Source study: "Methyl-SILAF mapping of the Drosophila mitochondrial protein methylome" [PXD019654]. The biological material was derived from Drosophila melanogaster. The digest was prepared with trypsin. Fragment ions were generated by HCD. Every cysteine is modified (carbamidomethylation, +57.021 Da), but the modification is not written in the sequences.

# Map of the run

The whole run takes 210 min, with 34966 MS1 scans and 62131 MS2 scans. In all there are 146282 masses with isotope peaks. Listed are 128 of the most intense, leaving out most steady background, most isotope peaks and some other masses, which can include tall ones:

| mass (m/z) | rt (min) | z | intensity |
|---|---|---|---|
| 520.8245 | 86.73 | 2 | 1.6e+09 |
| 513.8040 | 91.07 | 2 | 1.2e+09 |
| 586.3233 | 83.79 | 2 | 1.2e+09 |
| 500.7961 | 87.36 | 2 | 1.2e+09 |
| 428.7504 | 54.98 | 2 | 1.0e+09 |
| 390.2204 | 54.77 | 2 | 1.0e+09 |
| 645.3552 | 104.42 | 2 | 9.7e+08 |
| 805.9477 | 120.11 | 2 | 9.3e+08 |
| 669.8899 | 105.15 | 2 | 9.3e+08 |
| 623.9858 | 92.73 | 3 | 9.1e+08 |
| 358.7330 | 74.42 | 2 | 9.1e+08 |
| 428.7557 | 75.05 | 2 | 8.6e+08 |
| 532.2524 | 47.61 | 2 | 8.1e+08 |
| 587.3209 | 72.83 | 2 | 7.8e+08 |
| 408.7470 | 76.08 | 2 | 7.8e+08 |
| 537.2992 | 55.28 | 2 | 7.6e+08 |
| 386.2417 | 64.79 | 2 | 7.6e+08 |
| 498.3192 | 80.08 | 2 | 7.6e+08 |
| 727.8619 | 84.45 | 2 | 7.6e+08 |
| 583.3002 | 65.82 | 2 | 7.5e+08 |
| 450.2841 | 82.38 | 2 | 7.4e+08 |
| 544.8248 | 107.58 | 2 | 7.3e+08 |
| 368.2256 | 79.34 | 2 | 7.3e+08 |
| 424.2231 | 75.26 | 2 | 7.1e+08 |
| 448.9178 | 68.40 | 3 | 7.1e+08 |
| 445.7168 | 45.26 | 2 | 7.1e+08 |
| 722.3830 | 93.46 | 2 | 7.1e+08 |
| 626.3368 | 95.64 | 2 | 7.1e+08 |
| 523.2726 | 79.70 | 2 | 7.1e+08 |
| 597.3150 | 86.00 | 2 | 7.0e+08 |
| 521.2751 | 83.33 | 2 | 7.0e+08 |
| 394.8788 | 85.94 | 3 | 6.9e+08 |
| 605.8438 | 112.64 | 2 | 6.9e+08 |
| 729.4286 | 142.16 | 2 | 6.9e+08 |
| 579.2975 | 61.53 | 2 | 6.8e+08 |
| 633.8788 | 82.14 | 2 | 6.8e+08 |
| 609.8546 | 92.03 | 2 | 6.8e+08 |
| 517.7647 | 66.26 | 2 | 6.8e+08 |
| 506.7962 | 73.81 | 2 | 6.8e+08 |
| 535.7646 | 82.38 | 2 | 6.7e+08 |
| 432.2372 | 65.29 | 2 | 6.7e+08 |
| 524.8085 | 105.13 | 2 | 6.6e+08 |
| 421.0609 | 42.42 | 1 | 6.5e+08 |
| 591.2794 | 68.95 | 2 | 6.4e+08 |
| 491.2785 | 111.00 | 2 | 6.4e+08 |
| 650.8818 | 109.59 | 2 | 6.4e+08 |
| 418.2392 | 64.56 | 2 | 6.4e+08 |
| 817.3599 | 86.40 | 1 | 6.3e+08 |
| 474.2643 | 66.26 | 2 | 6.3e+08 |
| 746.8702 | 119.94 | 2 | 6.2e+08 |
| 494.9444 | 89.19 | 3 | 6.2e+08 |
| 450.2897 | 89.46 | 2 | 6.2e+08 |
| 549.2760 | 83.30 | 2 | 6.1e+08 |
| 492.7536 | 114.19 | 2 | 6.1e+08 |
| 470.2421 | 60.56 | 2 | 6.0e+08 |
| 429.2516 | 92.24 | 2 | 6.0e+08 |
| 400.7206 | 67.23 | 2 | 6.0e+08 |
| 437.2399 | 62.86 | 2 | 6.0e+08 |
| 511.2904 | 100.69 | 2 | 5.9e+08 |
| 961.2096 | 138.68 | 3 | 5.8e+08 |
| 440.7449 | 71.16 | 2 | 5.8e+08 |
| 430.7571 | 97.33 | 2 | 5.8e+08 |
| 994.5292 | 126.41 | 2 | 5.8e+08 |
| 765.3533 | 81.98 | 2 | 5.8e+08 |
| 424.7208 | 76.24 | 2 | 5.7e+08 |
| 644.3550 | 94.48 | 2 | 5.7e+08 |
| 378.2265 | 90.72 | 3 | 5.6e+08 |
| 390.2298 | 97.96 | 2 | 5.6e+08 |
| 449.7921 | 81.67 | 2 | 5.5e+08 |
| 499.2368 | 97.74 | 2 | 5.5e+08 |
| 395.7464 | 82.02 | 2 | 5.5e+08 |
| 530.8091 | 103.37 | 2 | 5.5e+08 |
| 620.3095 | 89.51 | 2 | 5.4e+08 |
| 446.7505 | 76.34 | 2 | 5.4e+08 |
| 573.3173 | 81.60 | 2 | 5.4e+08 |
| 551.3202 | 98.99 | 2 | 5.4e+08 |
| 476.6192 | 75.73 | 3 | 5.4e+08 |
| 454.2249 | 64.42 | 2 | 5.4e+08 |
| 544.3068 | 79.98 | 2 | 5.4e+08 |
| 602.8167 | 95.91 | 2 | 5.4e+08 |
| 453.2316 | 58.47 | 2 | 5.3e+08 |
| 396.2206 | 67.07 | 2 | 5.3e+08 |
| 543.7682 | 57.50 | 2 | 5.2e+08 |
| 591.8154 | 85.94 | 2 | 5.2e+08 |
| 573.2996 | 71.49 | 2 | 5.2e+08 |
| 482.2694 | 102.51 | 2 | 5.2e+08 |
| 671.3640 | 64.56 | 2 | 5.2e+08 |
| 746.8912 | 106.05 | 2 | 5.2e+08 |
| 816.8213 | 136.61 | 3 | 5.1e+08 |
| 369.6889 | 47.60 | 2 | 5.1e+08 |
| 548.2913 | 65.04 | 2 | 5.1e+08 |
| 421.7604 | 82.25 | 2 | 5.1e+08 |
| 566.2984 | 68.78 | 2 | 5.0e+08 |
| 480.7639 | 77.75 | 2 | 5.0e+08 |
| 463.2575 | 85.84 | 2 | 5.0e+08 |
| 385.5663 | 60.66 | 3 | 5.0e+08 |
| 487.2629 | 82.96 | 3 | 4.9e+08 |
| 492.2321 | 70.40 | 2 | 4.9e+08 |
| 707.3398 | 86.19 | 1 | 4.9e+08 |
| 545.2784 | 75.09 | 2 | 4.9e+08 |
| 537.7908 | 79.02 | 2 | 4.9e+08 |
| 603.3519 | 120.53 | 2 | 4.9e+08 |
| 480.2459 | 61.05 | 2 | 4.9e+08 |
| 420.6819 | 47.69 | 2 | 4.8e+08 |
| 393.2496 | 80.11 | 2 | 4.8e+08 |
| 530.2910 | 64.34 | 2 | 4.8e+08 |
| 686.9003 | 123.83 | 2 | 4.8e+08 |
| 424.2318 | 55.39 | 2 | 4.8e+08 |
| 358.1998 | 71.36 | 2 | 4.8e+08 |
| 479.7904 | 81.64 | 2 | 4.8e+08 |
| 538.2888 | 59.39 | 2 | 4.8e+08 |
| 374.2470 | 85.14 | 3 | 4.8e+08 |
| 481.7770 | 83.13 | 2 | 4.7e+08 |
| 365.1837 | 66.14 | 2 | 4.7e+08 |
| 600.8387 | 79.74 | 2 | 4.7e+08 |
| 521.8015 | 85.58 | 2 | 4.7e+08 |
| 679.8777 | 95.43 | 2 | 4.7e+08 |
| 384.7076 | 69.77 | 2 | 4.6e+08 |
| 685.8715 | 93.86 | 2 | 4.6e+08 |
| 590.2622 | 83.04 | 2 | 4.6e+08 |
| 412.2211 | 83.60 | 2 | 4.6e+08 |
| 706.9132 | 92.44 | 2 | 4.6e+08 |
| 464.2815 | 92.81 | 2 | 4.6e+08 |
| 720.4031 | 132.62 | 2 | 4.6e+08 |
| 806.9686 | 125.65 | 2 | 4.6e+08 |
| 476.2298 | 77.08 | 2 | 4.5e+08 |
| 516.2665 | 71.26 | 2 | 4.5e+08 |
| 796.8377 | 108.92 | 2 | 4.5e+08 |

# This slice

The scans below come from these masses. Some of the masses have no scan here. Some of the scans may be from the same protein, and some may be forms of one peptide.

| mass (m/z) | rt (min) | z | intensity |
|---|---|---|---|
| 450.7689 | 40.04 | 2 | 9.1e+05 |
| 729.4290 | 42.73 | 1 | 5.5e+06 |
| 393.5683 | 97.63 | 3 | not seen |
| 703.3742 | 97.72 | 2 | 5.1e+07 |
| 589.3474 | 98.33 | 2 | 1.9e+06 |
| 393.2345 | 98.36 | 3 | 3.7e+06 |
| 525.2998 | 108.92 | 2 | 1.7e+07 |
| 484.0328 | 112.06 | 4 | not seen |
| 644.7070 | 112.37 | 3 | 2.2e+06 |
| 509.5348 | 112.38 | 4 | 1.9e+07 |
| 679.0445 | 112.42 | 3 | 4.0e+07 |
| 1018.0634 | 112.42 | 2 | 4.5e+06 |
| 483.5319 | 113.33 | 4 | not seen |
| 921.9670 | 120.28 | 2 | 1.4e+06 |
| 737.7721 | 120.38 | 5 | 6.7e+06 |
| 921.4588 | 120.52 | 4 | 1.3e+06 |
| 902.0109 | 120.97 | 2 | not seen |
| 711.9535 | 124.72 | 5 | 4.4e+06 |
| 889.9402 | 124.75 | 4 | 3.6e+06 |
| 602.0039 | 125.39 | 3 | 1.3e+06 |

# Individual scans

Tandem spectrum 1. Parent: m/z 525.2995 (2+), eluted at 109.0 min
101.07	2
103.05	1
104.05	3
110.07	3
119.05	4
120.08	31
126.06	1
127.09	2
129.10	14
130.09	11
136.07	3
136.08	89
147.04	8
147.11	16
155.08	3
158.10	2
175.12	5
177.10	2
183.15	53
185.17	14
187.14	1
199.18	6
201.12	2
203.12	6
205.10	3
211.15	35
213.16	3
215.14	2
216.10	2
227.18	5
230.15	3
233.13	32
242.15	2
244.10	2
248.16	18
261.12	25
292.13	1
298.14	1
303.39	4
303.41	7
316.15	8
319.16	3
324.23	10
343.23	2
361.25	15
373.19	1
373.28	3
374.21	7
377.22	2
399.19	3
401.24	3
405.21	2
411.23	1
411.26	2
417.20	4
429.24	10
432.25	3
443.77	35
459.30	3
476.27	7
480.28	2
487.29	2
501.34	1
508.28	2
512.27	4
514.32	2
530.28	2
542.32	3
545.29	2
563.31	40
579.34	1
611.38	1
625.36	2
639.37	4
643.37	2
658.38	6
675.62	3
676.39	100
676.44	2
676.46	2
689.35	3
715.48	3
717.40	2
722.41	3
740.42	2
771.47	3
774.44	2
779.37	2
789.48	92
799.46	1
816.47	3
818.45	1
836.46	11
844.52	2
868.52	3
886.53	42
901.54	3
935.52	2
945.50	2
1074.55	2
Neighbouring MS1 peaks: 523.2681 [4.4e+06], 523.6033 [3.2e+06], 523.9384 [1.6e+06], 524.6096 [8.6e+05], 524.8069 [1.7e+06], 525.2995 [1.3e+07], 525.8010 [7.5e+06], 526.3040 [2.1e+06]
Matched peaks: 147.11 y1 +K, 248.16 y2 +T, 361.25 y3 +L, 476.27 y4 +D, 563.31 y5 +S, 676.39 y6 +L, 789.48 y7 +L, 886.53 y8 +P, 443.77 y8^2, 261.12 b2 +YP, 374.21 b3 +L, 487.29 b4 +L, 689.35 b6 +SD, 129.10 y1-H2O, 130.09 y1-NH3, 230.15 y2-H2O, 343.23 y3-H2O, 545.29 y5-H2O, 658.38 y6-H2O, 771.47 y7-H2O, 868.52 y8-H2O, 233.13 a2, 459.30 a4, 183.15 int(PL-CO), 187.14 int(LT-CO), 199.18 int(LL-CO), 201.12 int(LS), 211.15 int(PL), 215.14 int(LT), 227.18 int(LL), 298.14 int(LSD-H2O), 316.15 int(LSD), 324.23 int(PLL), 411.26 int(PLLS), 417.20 int(SDLT), 429.24 int(LLSD), 639.37 int(PLLSDL), 136.08 immonium Y
Top candidate: YPLLSDLTK - 99%
Source protein: Thioredoxin-dependent peroxide reductase, mitochondrial (Prx3, Q9VEJ0)

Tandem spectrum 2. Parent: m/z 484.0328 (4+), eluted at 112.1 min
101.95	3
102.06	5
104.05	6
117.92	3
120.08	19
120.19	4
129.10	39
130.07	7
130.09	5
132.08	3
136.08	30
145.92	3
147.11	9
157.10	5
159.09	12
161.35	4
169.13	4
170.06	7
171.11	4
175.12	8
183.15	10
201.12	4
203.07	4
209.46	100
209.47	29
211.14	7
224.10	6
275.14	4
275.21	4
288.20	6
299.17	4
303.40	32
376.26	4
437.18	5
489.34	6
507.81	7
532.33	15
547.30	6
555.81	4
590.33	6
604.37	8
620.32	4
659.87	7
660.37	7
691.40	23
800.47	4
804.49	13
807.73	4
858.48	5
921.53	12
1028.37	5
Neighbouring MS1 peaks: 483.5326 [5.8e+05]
Matched peaks: 147.11 y1 +K, 275.21 y2 +K, 376.26 y3 +T, 489.34 y4 +L, 604.37 y5 +D, 691.40 y6 +S, 804.49 y7 +L, 507.81 y9^2 +PL, 129.10 y1-H2O, 130.09 y1-NH3, 555.81 b11-NH3^2, 299.17 int(GQL), 136.08 immonium Y
Top candidate: NGGVGQLKYPLLSDLTKK isolated at M+2 - 80%; N(deam)GGVGQLKYPLLSDLTKK isolated at M+1 - 10%
Source protein: Thioredoxin-dependent peroxide reductase, mitochondrial (Prx3, Q9VEJ0)

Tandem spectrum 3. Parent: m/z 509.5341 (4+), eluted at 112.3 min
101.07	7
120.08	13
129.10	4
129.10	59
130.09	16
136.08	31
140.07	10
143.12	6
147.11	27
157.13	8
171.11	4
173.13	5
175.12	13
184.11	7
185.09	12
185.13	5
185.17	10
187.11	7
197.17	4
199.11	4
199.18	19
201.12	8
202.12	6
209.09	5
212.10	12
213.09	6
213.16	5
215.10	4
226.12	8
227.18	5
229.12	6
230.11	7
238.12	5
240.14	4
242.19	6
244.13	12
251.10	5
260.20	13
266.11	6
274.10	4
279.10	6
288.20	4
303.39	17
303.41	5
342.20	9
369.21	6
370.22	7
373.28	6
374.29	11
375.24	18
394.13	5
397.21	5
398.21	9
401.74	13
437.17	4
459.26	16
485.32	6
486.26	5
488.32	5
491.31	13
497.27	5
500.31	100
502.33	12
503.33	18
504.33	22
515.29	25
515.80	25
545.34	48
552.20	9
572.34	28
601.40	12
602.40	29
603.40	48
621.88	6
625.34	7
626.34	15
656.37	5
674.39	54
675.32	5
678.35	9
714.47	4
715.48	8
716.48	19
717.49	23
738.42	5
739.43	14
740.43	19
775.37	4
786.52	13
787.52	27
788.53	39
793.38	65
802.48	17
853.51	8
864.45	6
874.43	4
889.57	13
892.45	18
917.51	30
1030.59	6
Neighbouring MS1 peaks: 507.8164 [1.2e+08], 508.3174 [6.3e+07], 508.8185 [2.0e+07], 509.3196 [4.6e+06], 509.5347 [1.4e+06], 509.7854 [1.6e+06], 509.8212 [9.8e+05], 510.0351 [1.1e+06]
Matched peaks: 175.12 y1 +R, 288.20 y2 +L, 375.24 y3 +S, 488.32 y4 +I, 545.34 y5 +G, 674.39 y6 +E, 802.48 y7 +K, 401.74 y7^2, 917.51 y8 +D, 459.26 y8^2, 1030.59 y9 +L, 515.80 y9^2, 572.34 y10^2 +L, 621.88 y11^2 +V, 242.19 b2 +KI, 515.29 b5 +SAD, 678.35 b6 +Y, 793.38 b7 +D, 892.45 b8 +V, 497.27 b5-H2O, 775.37 b7-H2O, 874.43 b8-H2O, 864.45 a8, 274.10 int(SAD), 342.20 int(LLD), 394.13 int(DYD), 437.17 int(SADY), 486.26 int(LDKE), 136.08 immonium Y
Top candidate: KISADYDVLLDKEGISLR - 99%
Source protein: Thioredoxin-dependent peroxide reductase, mitochondrial (Prx3, Q9VEJ0)

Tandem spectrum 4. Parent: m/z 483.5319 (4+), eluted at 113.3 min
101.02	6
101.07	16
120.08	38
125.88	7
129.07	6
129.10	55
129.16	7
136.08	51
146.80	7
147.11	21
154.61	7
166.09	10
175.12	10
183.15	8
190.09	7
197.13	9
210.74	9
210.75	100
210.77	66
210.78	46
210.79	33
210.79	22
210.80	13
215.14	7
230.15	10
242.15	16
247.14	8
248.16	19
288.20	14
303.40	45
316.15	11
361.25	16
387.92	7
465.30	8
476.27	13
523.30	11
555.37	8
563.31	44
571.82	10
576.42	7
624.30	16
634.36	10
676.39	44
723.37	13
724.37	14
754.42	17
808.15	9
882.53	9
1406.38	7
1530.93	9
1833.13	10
Against scan 1, this peptide measures about 881.51 Da heavier. The peaks in common include scan 1's y1, y2, y3, y4, y5 and y6.
Matched peaks: 147.11 y1 +K, 248.16 y2 +T, 361.25 y3 +L, 476.27 y4 +D, 563.31 y5 +S, 676.39 y6 +L, 754.42 b8, 882.53 b9 +K, 523.30 b10^2 +Y, 571.82 b11^2 +P, 129.10 y1-H2O, 230.15 y2-H2O, 316.15 int(LSD), 101.07 immonium Q, 136.08 immonium Y
Top candidate: KNGGVGQLKYPLLSDLTK - 99%
Source protein: Thioredoxin-dependent peroxide reductase, mitochondrial (Prx3, Q9VEJ0)

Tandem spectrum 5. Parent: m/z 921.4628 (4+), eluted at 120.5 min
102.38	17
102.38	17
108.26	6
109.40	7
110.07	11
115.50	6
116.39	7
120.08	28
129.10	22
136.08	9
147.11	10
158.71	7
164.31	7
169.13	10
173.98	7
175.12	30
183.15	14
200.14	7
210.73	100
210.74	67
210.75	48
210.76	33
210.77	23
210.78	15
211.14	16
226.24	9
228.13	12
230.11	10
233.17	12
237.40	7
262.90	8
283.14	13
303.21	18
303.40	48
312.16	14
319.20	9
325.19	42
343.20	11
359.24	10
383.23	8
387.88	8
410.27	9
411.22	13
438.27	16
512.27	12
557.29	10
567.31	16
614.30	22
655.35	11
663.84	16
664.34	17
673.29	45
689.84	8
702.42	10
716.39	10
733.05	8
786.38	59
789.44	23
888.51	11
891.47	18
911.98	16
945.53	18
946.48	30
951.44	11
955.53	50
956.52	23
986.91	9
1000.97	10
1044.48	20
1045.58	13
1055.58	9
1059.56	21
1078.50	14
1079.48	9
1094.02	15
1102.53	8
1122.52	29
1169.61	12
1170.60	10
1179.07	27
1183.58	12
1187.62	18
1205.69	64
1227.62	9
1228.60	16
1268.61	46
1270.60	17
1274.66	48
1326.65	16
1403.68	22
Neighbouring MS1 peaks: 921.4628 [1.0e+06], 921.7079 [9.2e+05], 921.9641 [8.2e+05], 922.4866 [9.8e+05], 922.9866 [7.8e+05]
Matched peaks: 147.11 y1 +K, 303.21 y2 +R, 1078.50 y8, 951.44 y15^2, 1000.97 y16^2 +V, 1044.48 y17^2 +S, 1094.02 y18^2 +V, 1122.52 y19^2 +G, 1179.07 y20^2 +L, 786.38 y20^3, 1228.60 y21^2 +V, 655.35 b5, 1227.62 b10, 614.30 b10^2, 1326.65 b11 +V, 663.84 b11^2, 891.47 b16^2, 129.10 y1-H2O, 343.20 int(GVSV), 110.07 immonium H, 120.08 immonium F, 664.34 b11^2+i
Top candidate: IKEFHDINTEVLGVSVDSHFSHLTWCNVDRK - 90%
Source protein: Thioredoxin-dependent peroxide reductase, mitochondrial (Prx3, Q9VEJ0)

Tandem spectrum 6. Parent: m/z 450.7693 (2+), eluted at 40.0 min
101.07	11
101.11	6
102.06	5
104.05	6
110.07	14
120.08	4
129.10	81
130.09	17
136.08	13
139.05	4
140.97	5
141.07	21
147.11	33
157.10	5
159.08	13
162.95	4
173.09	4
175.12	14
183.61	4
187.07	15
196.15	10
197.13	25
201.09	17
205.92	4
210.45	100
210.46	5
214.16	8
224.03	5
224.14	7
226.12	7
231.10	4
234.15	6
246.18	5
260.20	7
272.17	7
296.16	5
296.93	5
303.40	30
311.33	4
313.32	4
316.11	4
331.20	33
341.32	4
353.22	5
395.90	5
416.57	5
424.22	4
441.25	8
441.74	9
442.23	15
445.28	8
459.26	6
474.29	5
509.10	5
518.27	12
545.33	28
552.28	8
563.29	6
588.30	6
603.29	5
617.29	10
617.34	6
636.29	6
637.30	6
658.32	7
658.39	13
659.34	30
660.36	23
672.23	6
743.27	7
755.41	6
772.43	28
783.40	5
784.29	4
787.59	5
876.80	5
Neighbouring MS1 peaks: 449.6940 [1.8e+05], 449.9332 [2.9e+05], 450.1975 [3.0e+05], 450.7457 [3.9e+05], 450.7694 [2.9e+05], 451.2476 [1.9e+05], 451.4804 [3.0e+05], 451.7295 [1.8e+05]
Matched peaks: 147.11 y1 +K, 260.20 y2 +L, 445.28 y4 +GQ, 658.39 y7 +GGV, 772.43 y8 +N, 129.10 y1-H2O, 130.09 y1-NH3, 755.41 y8-NH3, 226.12 b2-NH3, 101.11 a1, 272.17 a3, 101.07 immonium Q
Top candidate: KNGGVGQLK - 90%
Source protein: Thioredoxin-dependent peroxide reductase, mitochondrial (Prx3, Q9VEJ0)
Another precursor seems to contribute: QLAEQPSK, 2+, precursor 450.75. Ions: 234.15 y2, 331.20 y3, 442.23 b4, 459.26 y4, 588.30 y5, 659.34 y6

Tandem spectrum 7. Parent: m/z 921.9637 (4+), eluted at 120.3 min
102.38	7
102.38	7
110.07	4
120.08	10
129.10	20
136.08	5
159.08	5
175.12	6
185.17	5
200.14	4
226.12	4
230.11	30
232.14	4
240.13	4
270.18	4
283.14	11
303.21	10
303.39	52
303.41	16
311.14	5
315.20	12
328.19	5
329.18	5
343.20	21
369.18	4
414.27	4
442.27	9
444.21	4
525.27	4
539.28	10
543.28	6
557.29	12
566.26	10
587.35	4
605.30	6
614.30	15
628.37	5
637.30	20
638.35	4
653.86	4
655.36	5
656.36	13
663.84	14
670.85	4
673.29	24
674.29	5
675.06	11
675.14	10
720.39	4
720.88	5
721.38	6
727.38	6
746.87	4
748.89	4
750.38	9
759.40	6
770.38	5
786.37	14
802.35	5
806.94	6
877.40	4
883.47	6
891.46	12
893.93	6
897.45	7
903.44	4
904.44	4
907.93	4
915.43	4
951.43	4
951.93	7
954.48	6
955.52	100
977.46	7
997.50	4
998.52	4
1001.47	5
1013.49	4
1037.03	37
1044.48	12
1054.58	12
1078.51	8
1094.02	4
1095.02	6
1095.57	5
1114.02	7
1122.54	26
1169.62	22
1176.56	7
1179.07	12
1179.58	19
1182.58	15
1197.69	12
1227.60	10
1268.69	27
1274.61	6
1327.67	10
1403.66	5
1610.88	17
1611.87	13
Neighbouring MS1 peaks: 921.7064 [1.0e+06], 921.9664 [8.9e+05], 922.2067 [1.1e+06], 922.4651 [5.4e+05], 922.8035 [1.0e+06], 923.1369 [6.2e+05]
Matched peaks: 303.21 y2 +RK, 977.46 y7, 1078.51 y8 +T, 893.93 y14^2, 951.43 y15^2 +D, 1044.48 y17^2 +SV, 1094.02 y18^2 +V, 1122.54 y19^2 +G, 1179.07 y20^2 +L, 786.37 y20^3, 655.36 b5, 328.19 b5^2, 770.38 b6 +D, 883.47 b7 +I, 997.50 b8 +N, 1227.60 b10 +TE, 614.30 b10^2, 663.84 b11^2 +V, 720.39 b12^2 +L, 748.89 b13^2 +G, 891.46 b16^2 +VSV, 1179.58 b30^3, 129.10 y1-H2O, 1114.02 y19-NH3^2, 605.30 b10-H2O^2, 270.18 int(VLG), 329.18 int(INT), 343.20 int(GVSV), 444.21 int(DINT), 110.07 immonium H, 120.08 immonium F, 656.36 b5+i, 720.88 b12^2+i, 721.38 b12^2+2i, 951.93 y15^2+i
Top candidate: IKEFHDINTEVLGVSVDSHFSHLTWCNVDRK isolated at M+2 - 99%
Source protein: Thioredoxin-dependent peroxide reductase, mitochondrial (Prx3, Q9VEJ0)

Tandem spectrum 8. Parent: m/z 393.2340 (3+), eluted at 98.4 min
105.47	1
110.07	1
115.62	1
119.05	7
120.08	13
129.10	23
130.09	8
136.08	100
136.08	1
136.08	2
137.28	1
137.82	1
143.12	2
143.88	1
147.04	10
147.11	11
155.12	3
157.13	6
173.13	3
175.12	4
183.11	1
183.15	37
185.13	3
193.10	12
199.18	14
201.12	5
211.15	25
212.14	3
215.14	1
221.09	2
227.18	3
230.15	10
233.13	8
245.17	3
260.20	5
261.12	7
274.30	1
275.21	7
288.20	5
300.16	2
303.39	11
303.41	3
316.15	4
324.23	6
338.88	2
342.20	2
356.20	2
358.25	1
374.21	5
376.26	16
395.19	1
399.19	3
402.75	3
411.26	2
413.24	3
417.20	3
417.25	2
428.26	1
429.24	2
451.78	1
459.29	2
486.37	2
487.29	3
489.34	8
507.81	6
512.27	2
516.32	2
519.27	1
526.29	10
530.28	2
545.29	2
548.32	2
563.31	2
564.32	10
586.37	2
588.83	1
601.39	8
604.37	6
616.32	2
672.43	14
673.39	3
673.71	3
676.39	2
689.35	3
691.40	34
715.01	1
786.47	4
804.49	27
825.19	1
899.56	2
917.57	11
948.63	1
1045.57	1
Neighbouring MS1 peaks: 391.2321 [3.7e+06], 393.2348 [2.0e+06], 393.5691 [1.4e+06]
Relative to scan 1, the neutral mass is about 128.10 Da heavier. Recurring here: that scan's b2, b3, b4, b6 and y1. Moved by the same mass: scan 1's y2 to 376.26 (y3 here), y3 to 489.34 (y4 here), y4 to 604.37 (y5 here), y5 to 691.40 (y6 here), y6 to 804.49 (y7 here).
Matched peaks: 147.11 y1 +K, 275.21 y2 +K, 376.26 y3 +T, 489.34 y4 +L, 245.17 y4^2, 604.37 y5 +D, 691.40 y6 +S, 804.49 y7 +L, 402.75 y7^2, 917.57 y8 +L, 459.29 y8^2, 507.81 y9^2 +P, 338.88 y9^3, 261.12 b2 +YP, 374.21 b3 +L, 487.29 b4 +L, 689.35 b6 +SD, 129.10 y1-H2O, 130.09 y1-NH3, 358.25 y3-H2O, 673.39 y6-H2O, 786.47 y7-H2O, 899.56 y8-H2O, 356.20 b3-H2O, 233.13 a2, 173.13 int(LS-CO), 183.11 int(LS-H2O), 183.15 int(PL-CO), 199.18 int(LL-CO), 201.12 int(LS), 211.15 int(PL), 212.14 int(TK-H2O), 215.14 int(LT), 227.18 int(LL), 230.15 int(TK), 316.15 int(LSD), 324.23 int(PLL), 411.26 int(PLLS), 417.20 int(SDLT), 429.24 int(LLSD), 526.29 int(PLLSD), 136.08 immonium Y
Top candidate: YPLLSDLTKK - 99%
Source protein: Thioredoxin-dependent peroxide reductase, mitochondrial (Prx3, Q9VEJ0)

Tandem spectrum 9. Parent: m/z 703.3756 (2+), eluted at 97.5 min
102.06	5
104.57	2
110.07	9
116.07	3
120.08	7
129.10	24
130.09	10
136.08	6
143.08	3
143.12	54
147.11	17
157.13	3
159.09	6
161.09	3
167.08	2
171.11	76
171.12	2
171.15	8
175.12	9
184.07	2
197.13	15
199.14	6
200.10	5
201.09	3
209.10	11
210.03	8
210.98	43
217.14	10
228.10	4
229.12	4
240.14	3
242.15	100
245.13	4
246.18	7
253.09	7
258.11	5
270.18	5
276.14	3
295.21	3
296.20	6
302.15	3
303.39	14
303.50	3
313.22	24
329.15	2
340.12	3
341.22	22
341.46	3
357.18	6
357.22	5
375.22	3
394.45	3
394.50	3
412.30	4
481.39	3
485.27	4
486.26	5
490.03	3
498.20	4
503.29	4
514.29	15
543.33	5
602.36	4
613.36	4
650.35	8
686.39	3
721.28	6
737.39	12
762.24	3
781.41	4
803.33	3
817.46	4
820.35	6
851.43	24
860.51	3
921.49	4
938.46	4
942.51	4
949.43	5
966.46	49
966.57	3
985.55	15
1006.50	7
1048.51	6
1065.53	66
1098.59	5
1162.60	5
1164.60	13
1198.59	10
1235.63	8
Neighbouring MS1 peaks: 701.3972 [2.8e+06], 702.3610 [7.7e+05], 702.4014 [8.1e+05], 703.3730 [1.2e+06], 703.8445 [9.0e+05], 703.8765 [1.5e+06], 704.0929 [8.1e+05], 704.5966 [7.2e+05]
Matched peaks: 147.11 y1 +K, 246.18 y2 +V, 375.22 y3 +E, 503.29 y4 +Q, 650.35 y5 +F, 737.39 y6 +S, 851.43 y7 +N, 966.46 y8 +D, 1065.53 y9 +V, 1164.60 y10 +V, 1235.63 y11 +A, 171.11 b2 +GL, 242.15 b3 +A, 341.22 b4 +V, 129.10 y1-H2O, 130.09 y1-NH3, 357.22 y3-H2O, 485.27 y4-H2O, 486.26 y4-NH3, 949.43 y8-NH3, 143.12 a2, 313.22 a4, 171.15 int(VV-CO), 199.14 int(VV), 229.12 int(EV), 258.11 int(QE), 270.18 int(AVV), 276.14 int(FQ), 329.15 int(VDN), 357.18 int(QEV), 102.06 immonium E, 120.08 immonium F
Top candidate: GLAVVDNSFQEVK - 99%
Source protein: Thioredoxin-dependent peroxide reductase, mitochondrial (Prx3, Q9VEJ0)

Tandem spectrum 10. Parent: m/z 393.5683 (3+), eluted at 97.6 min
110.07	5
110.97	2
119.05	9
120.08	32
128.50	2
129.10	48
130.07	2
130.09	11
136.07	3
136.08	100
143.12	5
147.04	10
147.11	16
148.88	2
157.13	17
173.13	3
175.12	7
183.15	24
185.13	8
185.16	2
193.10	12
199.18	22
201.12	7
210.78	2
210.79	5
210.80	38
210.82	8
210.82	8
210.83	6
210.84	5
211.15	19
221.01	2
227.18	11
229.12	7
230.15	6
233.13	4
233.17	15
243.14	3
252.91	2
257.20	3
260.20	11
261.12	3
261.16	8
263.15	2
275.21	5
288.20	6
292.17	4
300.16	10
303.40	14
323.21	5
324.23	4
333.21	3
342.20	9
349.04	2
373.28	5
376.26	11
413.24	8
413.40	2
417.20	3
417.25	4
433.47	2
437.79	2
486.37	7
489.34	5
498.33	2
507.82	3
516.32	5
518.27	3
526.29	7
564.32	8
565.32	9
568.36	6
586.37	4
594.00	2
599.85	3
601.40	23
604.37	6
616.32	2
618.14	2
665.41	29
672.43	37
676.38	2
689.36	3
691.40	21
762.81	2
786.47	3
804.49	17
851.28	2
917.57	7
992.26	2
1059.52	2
Matched peaks: 147.11 y1 +K, 275.21 y2 +K, 376.26 y3 +T, 489.34 y4 +L, 604.37 y5 +D, 691.40 y6 +S, 804.49 y7 +L, 917.57 y8 +L, 507.82 y9^2 +P, 261.12 b2 +YP, 689.36 b6, 129.10 y1-H2O, 130.09 y1-NH3, 257.20 y2-H2O, 786.47 y7-H2O, 233.13 a2, 324.23 int(PLL), 417.20 int(SDLT), 526.29 int(PLLSD), 136.08 immonium Y
Top candidate: YPLLSDLTKK isolated at M+1 - 99%
Source protein: Thioredoxin-dependent peroxide reductase, mitochondrial (Prx3, Q9VEJ0)

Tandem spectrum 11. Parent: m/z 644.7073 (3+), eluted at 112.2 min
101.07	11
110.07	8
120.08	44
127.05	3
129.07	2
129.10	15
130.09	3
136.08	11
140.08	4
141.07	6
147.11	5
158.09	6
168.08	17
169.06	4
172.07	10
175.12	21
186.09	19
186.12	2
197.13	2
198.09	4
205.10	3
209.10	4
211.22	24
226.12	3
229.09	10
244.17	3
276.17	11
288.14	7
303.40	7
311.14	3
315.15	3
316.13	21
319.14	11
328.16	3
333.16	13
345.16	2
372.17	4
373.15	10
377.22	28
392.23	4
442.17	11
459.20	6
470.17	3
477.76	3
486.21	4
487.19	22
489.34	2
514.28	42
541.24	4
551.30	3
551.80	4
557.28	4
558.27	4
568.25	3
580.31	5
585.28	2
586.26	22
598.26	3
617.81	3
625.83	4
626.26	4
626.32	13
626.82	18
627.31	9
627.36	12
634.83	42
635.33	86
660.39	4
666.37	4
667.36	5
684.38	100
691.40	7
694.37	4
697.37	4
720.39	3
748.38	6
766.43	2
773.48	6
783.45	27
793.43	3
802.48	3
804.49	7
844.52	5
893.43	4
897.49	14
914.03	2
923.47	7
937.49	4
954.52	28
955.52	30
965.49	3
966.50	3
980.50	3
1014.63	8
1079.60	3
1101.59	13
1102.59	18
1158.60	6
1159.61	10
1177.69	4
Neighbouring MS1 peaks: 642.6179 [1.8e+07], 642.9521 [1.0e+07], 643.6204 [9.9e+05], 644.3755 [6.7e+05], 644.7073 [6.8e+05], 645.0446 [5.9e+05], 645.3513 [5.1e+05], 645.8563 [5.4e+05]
Matched peaks: 147.11 y1 +K, 489.34 y4 +LTK, 691.40 y6 +SD, 804.49 y7 +L, 1014.63 y9 +PL, 1177.69 y10 +Y, 802.48 y14^2, 172.07 b2 +NG, 229.09 b3 +G, 328.16 b4 +V, 129.10 y1-H2O, 130.09 y1-NH3, 311.14 b4-NH3, 101.07 immonium Q, 136.08 immonium Y
Top candidate: NGGVGQLKYPLLSDLTKK isolated at M+1 - 90%
Source protein: Thioredoxin-dependent peroxide reductase, mitochondrial (Prx3, Q9VEJ0)

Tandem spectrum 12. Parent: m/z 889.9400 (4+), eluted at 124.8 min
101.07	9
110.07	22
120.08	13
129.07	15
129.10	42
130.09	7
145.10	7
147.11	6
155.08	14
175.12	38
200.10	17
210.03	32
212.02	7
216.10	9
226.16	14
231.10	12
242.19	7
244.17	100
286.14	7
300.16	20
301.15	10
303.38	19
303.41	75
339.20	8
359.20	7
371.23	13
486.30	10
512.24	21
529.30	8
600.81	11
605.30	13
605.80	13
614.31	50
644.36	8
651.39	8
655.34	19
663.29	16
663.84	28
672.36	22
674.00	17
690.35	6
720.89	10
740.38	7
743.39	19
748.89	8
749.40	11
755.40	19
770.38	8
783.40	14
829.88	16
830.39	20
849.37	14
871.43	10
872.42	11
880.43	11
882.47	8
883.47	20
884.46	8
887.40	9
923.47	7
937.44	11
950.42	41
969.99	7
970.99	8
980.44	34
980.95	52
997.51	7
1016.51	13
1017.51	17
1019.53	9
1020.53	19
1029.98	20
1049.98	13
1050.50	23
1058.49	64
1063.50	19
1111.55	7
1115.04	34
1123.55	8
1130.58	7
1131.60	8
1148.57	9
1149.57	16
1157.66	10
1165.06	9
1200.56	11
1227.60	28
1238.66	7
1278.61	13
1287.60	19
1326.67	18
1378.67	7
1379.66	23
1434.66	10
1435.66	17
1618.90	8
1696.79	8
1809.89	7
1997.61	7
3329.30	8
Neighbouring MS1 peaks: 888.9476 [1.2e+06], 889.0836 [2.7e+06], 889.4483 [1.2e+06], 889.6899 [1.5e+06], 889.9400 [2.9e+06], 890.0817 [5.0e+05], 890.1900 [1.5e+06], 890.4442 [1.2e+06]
Matched peaks: 175.12 y1 +R, 663.29 y5, 849.37 y6 +W, 950.42 y7 +T, 1063.50 y8 +L, 1200.56 y9 +H, 1287.60 y10 +S, 1434.66 y11 +F, 829.88 y13^2 +SH, 887.40 y14^2 +D, 980.44 y16^2 +SV, 1029.98 y17^2 +V, 1058.49 y18^2 +G, 1115.04 y19^2 +L, 242.19 b2 +IK, 371.23 b3 +E, 770.38 b6 +FHD, 883.47 b7 +I, 997.51 b8 +N, 1227.60 b10 +TE, 614.31 b10^2, 1326.67 b11 +V, 663.84 b11^2, 748.89 b13^2 +LG, 1049.98 y18-NH3^2, 605.30 b10-H2O^2, 740.38 b13-NH3^2, 882.47 b16-H2O^2, 110.07 immonium H, 120.08 immonium F, 605.80 b10-H2O^2+i, 749.40 b13^2+i, 830.39 y13^2+i, 980.95 y16^2+i, 1435.66 y11+i
Top candidate: IKEFHDINTEVLGVSVDSHFSHLTWCNVDR isolated at M+2 - 99%
Source protein: Thioredoxin-dependent peroxide reductase, mitochondrial (Prx3, Q9VEJ0)

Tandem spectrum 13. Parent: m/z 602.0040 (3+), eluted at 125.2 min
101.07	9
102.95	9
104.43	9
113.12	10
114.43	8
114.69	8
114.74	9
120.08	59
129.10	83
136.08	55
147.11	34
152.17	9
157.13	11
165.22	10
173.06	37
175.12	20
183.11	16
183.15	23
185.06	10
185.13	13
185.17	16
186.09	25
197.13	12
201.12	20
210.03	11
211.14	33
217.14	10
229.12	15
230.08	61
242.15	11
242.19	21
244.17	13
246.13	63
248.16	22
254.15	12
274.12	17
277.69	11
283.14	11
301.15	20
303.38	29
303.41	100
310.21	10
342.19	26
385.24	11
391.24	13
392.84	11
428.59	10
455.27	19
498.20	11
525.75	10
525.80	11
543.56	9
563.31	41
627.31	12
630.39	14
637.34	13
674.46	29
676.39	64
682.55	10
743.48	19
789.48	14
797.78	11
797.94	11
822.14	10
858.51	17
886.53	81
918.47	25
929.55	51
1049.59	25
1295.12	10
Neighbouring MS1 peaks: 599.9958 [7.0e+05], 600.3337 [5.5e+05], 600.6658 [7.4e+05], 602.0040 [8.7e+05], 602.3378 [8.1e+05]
Against scan 4, this peptide measures about 127.11 Da lighter. Recurring here: scan 4's y1, y2, y5 and y6. Shifted by that mass: that scan's b8 to 627.31 (b7 here).
Matched peaks: 147.11 y1 +K, 248.16 y2 +T, 563.31 y5 +SDL, 676.39 y6 +L, 789.48 y7 +L, 886.53 y8 +P, 1049.59 y9 +Y, 173.06 b2 +N(deam)G, 230.08 b3 +G, 627.31 b7, 918.47 b9 +KY, 129.10 y1-H2O, 101.07 immonium Q, 136.08 immonium Y
Top candidate: N(deam)GGVGQLKYPLLSDLTK - 98%
Source protein: Thioredoxin-dependent peroxide reductase, mitochondrial (Prx3, Q9VEJ0)

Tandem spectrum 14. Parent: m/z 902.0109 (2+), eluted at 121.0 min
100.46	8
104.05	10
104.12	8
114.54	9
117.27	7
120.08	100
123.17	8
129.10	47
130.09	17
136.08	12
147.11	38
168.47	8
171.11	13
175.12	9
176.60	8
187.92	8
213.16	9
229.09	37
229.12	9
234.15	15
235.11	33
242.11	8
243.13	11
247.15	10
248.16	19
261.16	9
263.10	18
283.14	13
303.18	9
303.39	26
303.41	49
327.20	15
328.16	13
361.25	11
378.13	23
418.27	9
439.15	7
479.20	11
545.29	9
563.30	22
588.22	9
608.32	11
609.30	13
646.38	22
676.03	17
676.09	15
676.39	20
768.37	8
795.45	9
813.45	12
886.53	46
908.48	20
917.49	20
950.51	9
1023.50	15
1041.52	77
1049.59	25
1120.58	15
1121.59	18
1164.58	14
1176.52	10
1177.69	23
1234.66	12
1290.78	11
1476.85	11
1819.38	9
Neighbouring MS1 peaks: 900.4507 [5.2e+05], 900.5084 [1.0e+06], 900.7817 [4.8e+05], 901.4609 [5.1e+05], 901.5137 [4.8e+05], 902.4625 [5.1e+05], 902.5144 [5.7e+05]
Against scan 13, this peptide measures about 0.98 Da lighter. The peaks in common include that scan's y1, y2, y5, y6, y8 and y9. Shifted by that mass: that scan's b3 to 229.09, b9 to 917.49.
Matched peaks: 147.11 y1 +K, 248.16 y2 +T, 361.25 y3 +L, 563.30 y5 +SD, 676.39 y6 +L, 886.53 y8 +PL, 1049.59 y9 +Y, 1177.69 y10 +K, 1290.78 y11 +L, 229.09 b3 +NGG, 328.16 b4 +V, 917.49 b9, 129.10 y1-H2O, 130.09 y1-NH3, 545.29 y5-H2O, 608.32 b7-H2O, 609.30 b7-NH3, 136.08 immonium Y
Top candidate: NGGVGQLKYPLLSDLTK - 99%
Source protein: Thioredoxin-dependent peroxide reductase, mitochondrial (Prx3, Q9VEJ0)

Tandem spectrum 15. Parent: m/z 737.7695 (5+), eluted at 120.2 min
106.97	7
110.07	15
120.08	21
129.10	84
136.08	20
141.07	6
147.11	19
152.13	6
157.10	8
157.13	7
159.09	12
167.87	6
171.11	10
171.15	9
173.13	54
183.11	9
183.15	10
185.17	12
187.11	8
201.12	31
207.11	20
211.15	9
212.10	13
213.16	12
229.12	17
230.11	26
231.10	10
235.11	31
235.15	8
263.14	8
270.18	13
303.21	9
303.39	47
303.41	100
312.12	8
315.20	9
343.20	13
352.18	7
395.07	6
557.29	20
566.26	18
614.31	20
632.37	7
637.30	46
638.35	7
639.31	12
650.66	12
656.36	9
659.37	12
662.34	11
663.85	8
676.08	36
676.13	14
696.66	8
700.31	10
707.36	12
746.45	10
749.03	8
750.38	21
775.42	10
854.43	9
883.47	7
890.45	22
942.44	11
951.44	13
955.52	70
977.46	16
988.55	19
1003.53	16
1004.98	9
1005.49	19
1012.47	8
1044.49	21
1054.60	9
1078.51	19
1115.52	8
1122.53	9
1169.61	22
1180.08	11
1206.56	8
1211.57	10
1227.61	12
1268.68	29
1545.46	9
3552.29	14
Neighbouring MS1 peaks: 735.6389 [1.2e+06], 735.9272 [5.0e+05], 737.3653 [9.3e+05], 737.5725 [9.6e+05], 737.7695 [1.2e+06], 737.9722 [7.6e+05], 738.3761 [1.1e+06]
Matched peaks: 147.11 y1 +K, 303.21 y2 +R, 977.46 y7, 1078.51 y8 +T, 951.44 y15^2, 1044.49 y17^2 +SV, 696.66 y17^3, 1122.53 y19^2 +GV, 883.47 b7, 1227.61 b10 +NTE, 614.31 b10^2, 663.85 b11^2 +V, 129.10 y1-H2O, 942.44 y15-H2O^2, 110.07 immonium H, 120.08 immonium F, 159.09 immonium W
Top candidate: IKEFHDINTEVLGVSVDSHFSHLTWCNVDRK isolated at M+2 - 90%
Source protein: Thioredoxin-dependent peroxide reductase, mitochondrial (Prx3, Q9VEJ0)

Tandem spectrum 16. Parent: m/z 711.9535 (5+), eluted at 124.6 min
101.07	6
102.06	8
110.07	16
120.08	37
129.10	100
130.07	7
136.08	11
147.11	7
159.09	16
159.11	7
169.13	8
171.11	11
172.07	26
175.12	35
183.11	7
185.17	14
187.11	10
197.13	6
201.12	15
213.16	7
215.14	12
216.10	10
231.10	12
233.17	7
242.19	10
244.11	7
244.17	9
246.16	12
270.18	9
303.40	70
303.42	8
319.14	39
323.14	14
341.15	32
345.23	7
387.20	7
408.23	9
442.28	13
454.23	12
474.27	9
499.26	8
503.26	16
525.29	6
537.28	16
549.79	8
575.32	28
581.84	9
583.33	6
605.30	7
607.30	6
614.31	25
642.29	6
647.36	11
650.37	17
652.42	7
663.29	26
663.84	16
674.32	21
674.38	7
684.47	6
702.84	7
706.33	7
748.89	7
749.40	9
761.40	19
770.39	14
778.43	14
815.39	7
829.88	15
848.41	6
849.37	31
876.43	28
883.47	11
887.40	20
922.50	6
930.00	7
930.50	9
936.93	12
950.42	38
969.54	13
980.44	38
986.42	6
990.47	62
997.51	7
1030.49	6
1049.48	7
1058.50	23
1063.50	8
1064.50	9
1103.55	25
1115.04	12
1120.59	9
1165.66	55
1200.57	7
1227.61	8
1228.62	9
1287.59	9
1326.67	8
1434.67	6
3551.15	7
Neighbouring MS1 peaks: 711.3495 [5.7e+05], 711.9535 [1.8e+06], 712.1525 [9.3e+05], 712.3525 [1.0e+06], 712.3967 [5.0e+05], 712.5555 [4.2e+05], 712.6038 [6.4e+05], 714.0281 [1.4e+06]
Matched peaks: 175.12 y1 +R, 503.26 y4 +NVD, 663.29 y5 +C, 849.37 y6 +W, 950.42 y7 +T, 1063.50 y8 +L, 1200.57 y9 +H, 1287.59 y10 +S, 1434.67 y11 +F, 829.88 y13^2 +SH, 887.40 y14^2 +D, 936.93 y15^2 +V, 980.44 y16^2 +S, 1058.50 y18^2 +GV, 1115.04 y19^2 +L, 242.19 b2 +IK, 770.39 b6, 883.47 b7 +I, 997.51 b8 +N, 499.26 b8^2, 549.79 b9^2 +T, 1227.61 b10 +E, 614.31 b10^2, 1326.67 b11 +V, 663.84 b11^2, 748.89 b13^2 +LG, 1049.48 y18-H2O^2, 605.30 b10-H2O^2, 270.18 int(VLG), 102.06 immonium E, 110.07 immonium H, 120.08 immonium F, 159.09 immonium W, 749.40 b13^2+i, 1064.50 y8+i, 1228.62 b10+i
Top candidate: IKEFHDINTEVLGVSVDSHFSHLTWCNVDR isolated at M+1 - 99%
Source protein: Thioredoxin-dependent peroxide reductase, mitochondrial (Prx3, Q9VEJ0)

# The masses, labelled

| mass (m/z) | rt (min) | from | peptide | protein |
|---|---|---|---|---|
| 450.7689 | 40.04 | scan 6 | KNGGVGQLK | Prx3 |
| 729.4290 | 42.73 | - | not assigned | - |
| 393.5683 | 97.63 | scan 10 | YPLLSDLTKK isolated at M+1 | Prx3 |
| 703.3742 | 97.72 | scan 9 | GLAVVDNSFQEVK | Prx3 |
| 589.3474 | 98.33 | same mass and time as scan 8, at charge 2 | YPLLSDLTKK | Prx3 |
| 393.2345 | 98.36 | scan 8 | YPLLSDLTKK | Prx3 |
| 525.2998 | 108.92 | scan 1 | YPLLSDLTK | Prx3 |
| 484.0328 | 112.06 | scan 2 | NGGVGQLKYPLLSDLTKK isolated at M+2 (uncertain) | Prx3 |
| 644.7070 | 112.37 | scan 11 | NGGVGQLKYPLLSDLTKK isolated at M+1 | Prx3 |
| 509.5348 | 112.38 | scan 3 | KISADYDVLLDKEGISLR | Prx3 |
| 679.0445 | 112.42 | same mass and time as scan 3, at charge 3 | KISADYDVLLDKEGISLR | Prx3 |
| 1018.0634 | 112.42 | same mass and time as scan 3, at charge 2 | KISADYDVLLDKEGISLR | Prx3 |
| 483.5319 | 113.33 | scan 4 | KNGGVGQLKYPLLSDLTK | Prx3 |
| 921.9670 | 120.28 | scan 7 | IKEFHDINTEVLGVSVDSHFSHLTWCNVDRK isolated at M+2 | Prx3 |
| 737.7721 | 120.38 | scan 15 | IKEFHDINTEVLGVSVDSHFSHLTWCNVDRK isolated at M+2 | Prx3 |
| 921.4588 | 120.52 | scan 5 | IKEFHDINTEVLGVSVDSHFSHLTWCNVDRK | Prx3 |
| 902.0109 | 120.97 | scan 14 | NGGVGQLKYPLLSDLTK | Prx3 |
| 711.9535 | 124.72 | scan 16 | IKEFHDINTEVLGVSVDSHFSHLTWCNVDR isolated at M+1 | Prx3 |
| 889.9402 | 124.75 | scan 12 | IKEFHDINTEVLGVSVDSHFSHLTWCNVDR isolated at M+2 | Prx3 |
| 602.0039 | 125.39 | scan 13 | N(deam)GGVGQLKYPLLSDLTK | Prx3 |

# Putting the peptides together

- Scans 1, 2, 3, 4, 5, 6, 7, 8, 9, 10, 11, 12, 13, 14, 15 and 16: 10 peptides of Thioredoxin-dependent peroxide reductase, mitochondrial (Prx3, Q9VEJ0). These scans cover residues 51-63 and 96-161 of its 234 residues.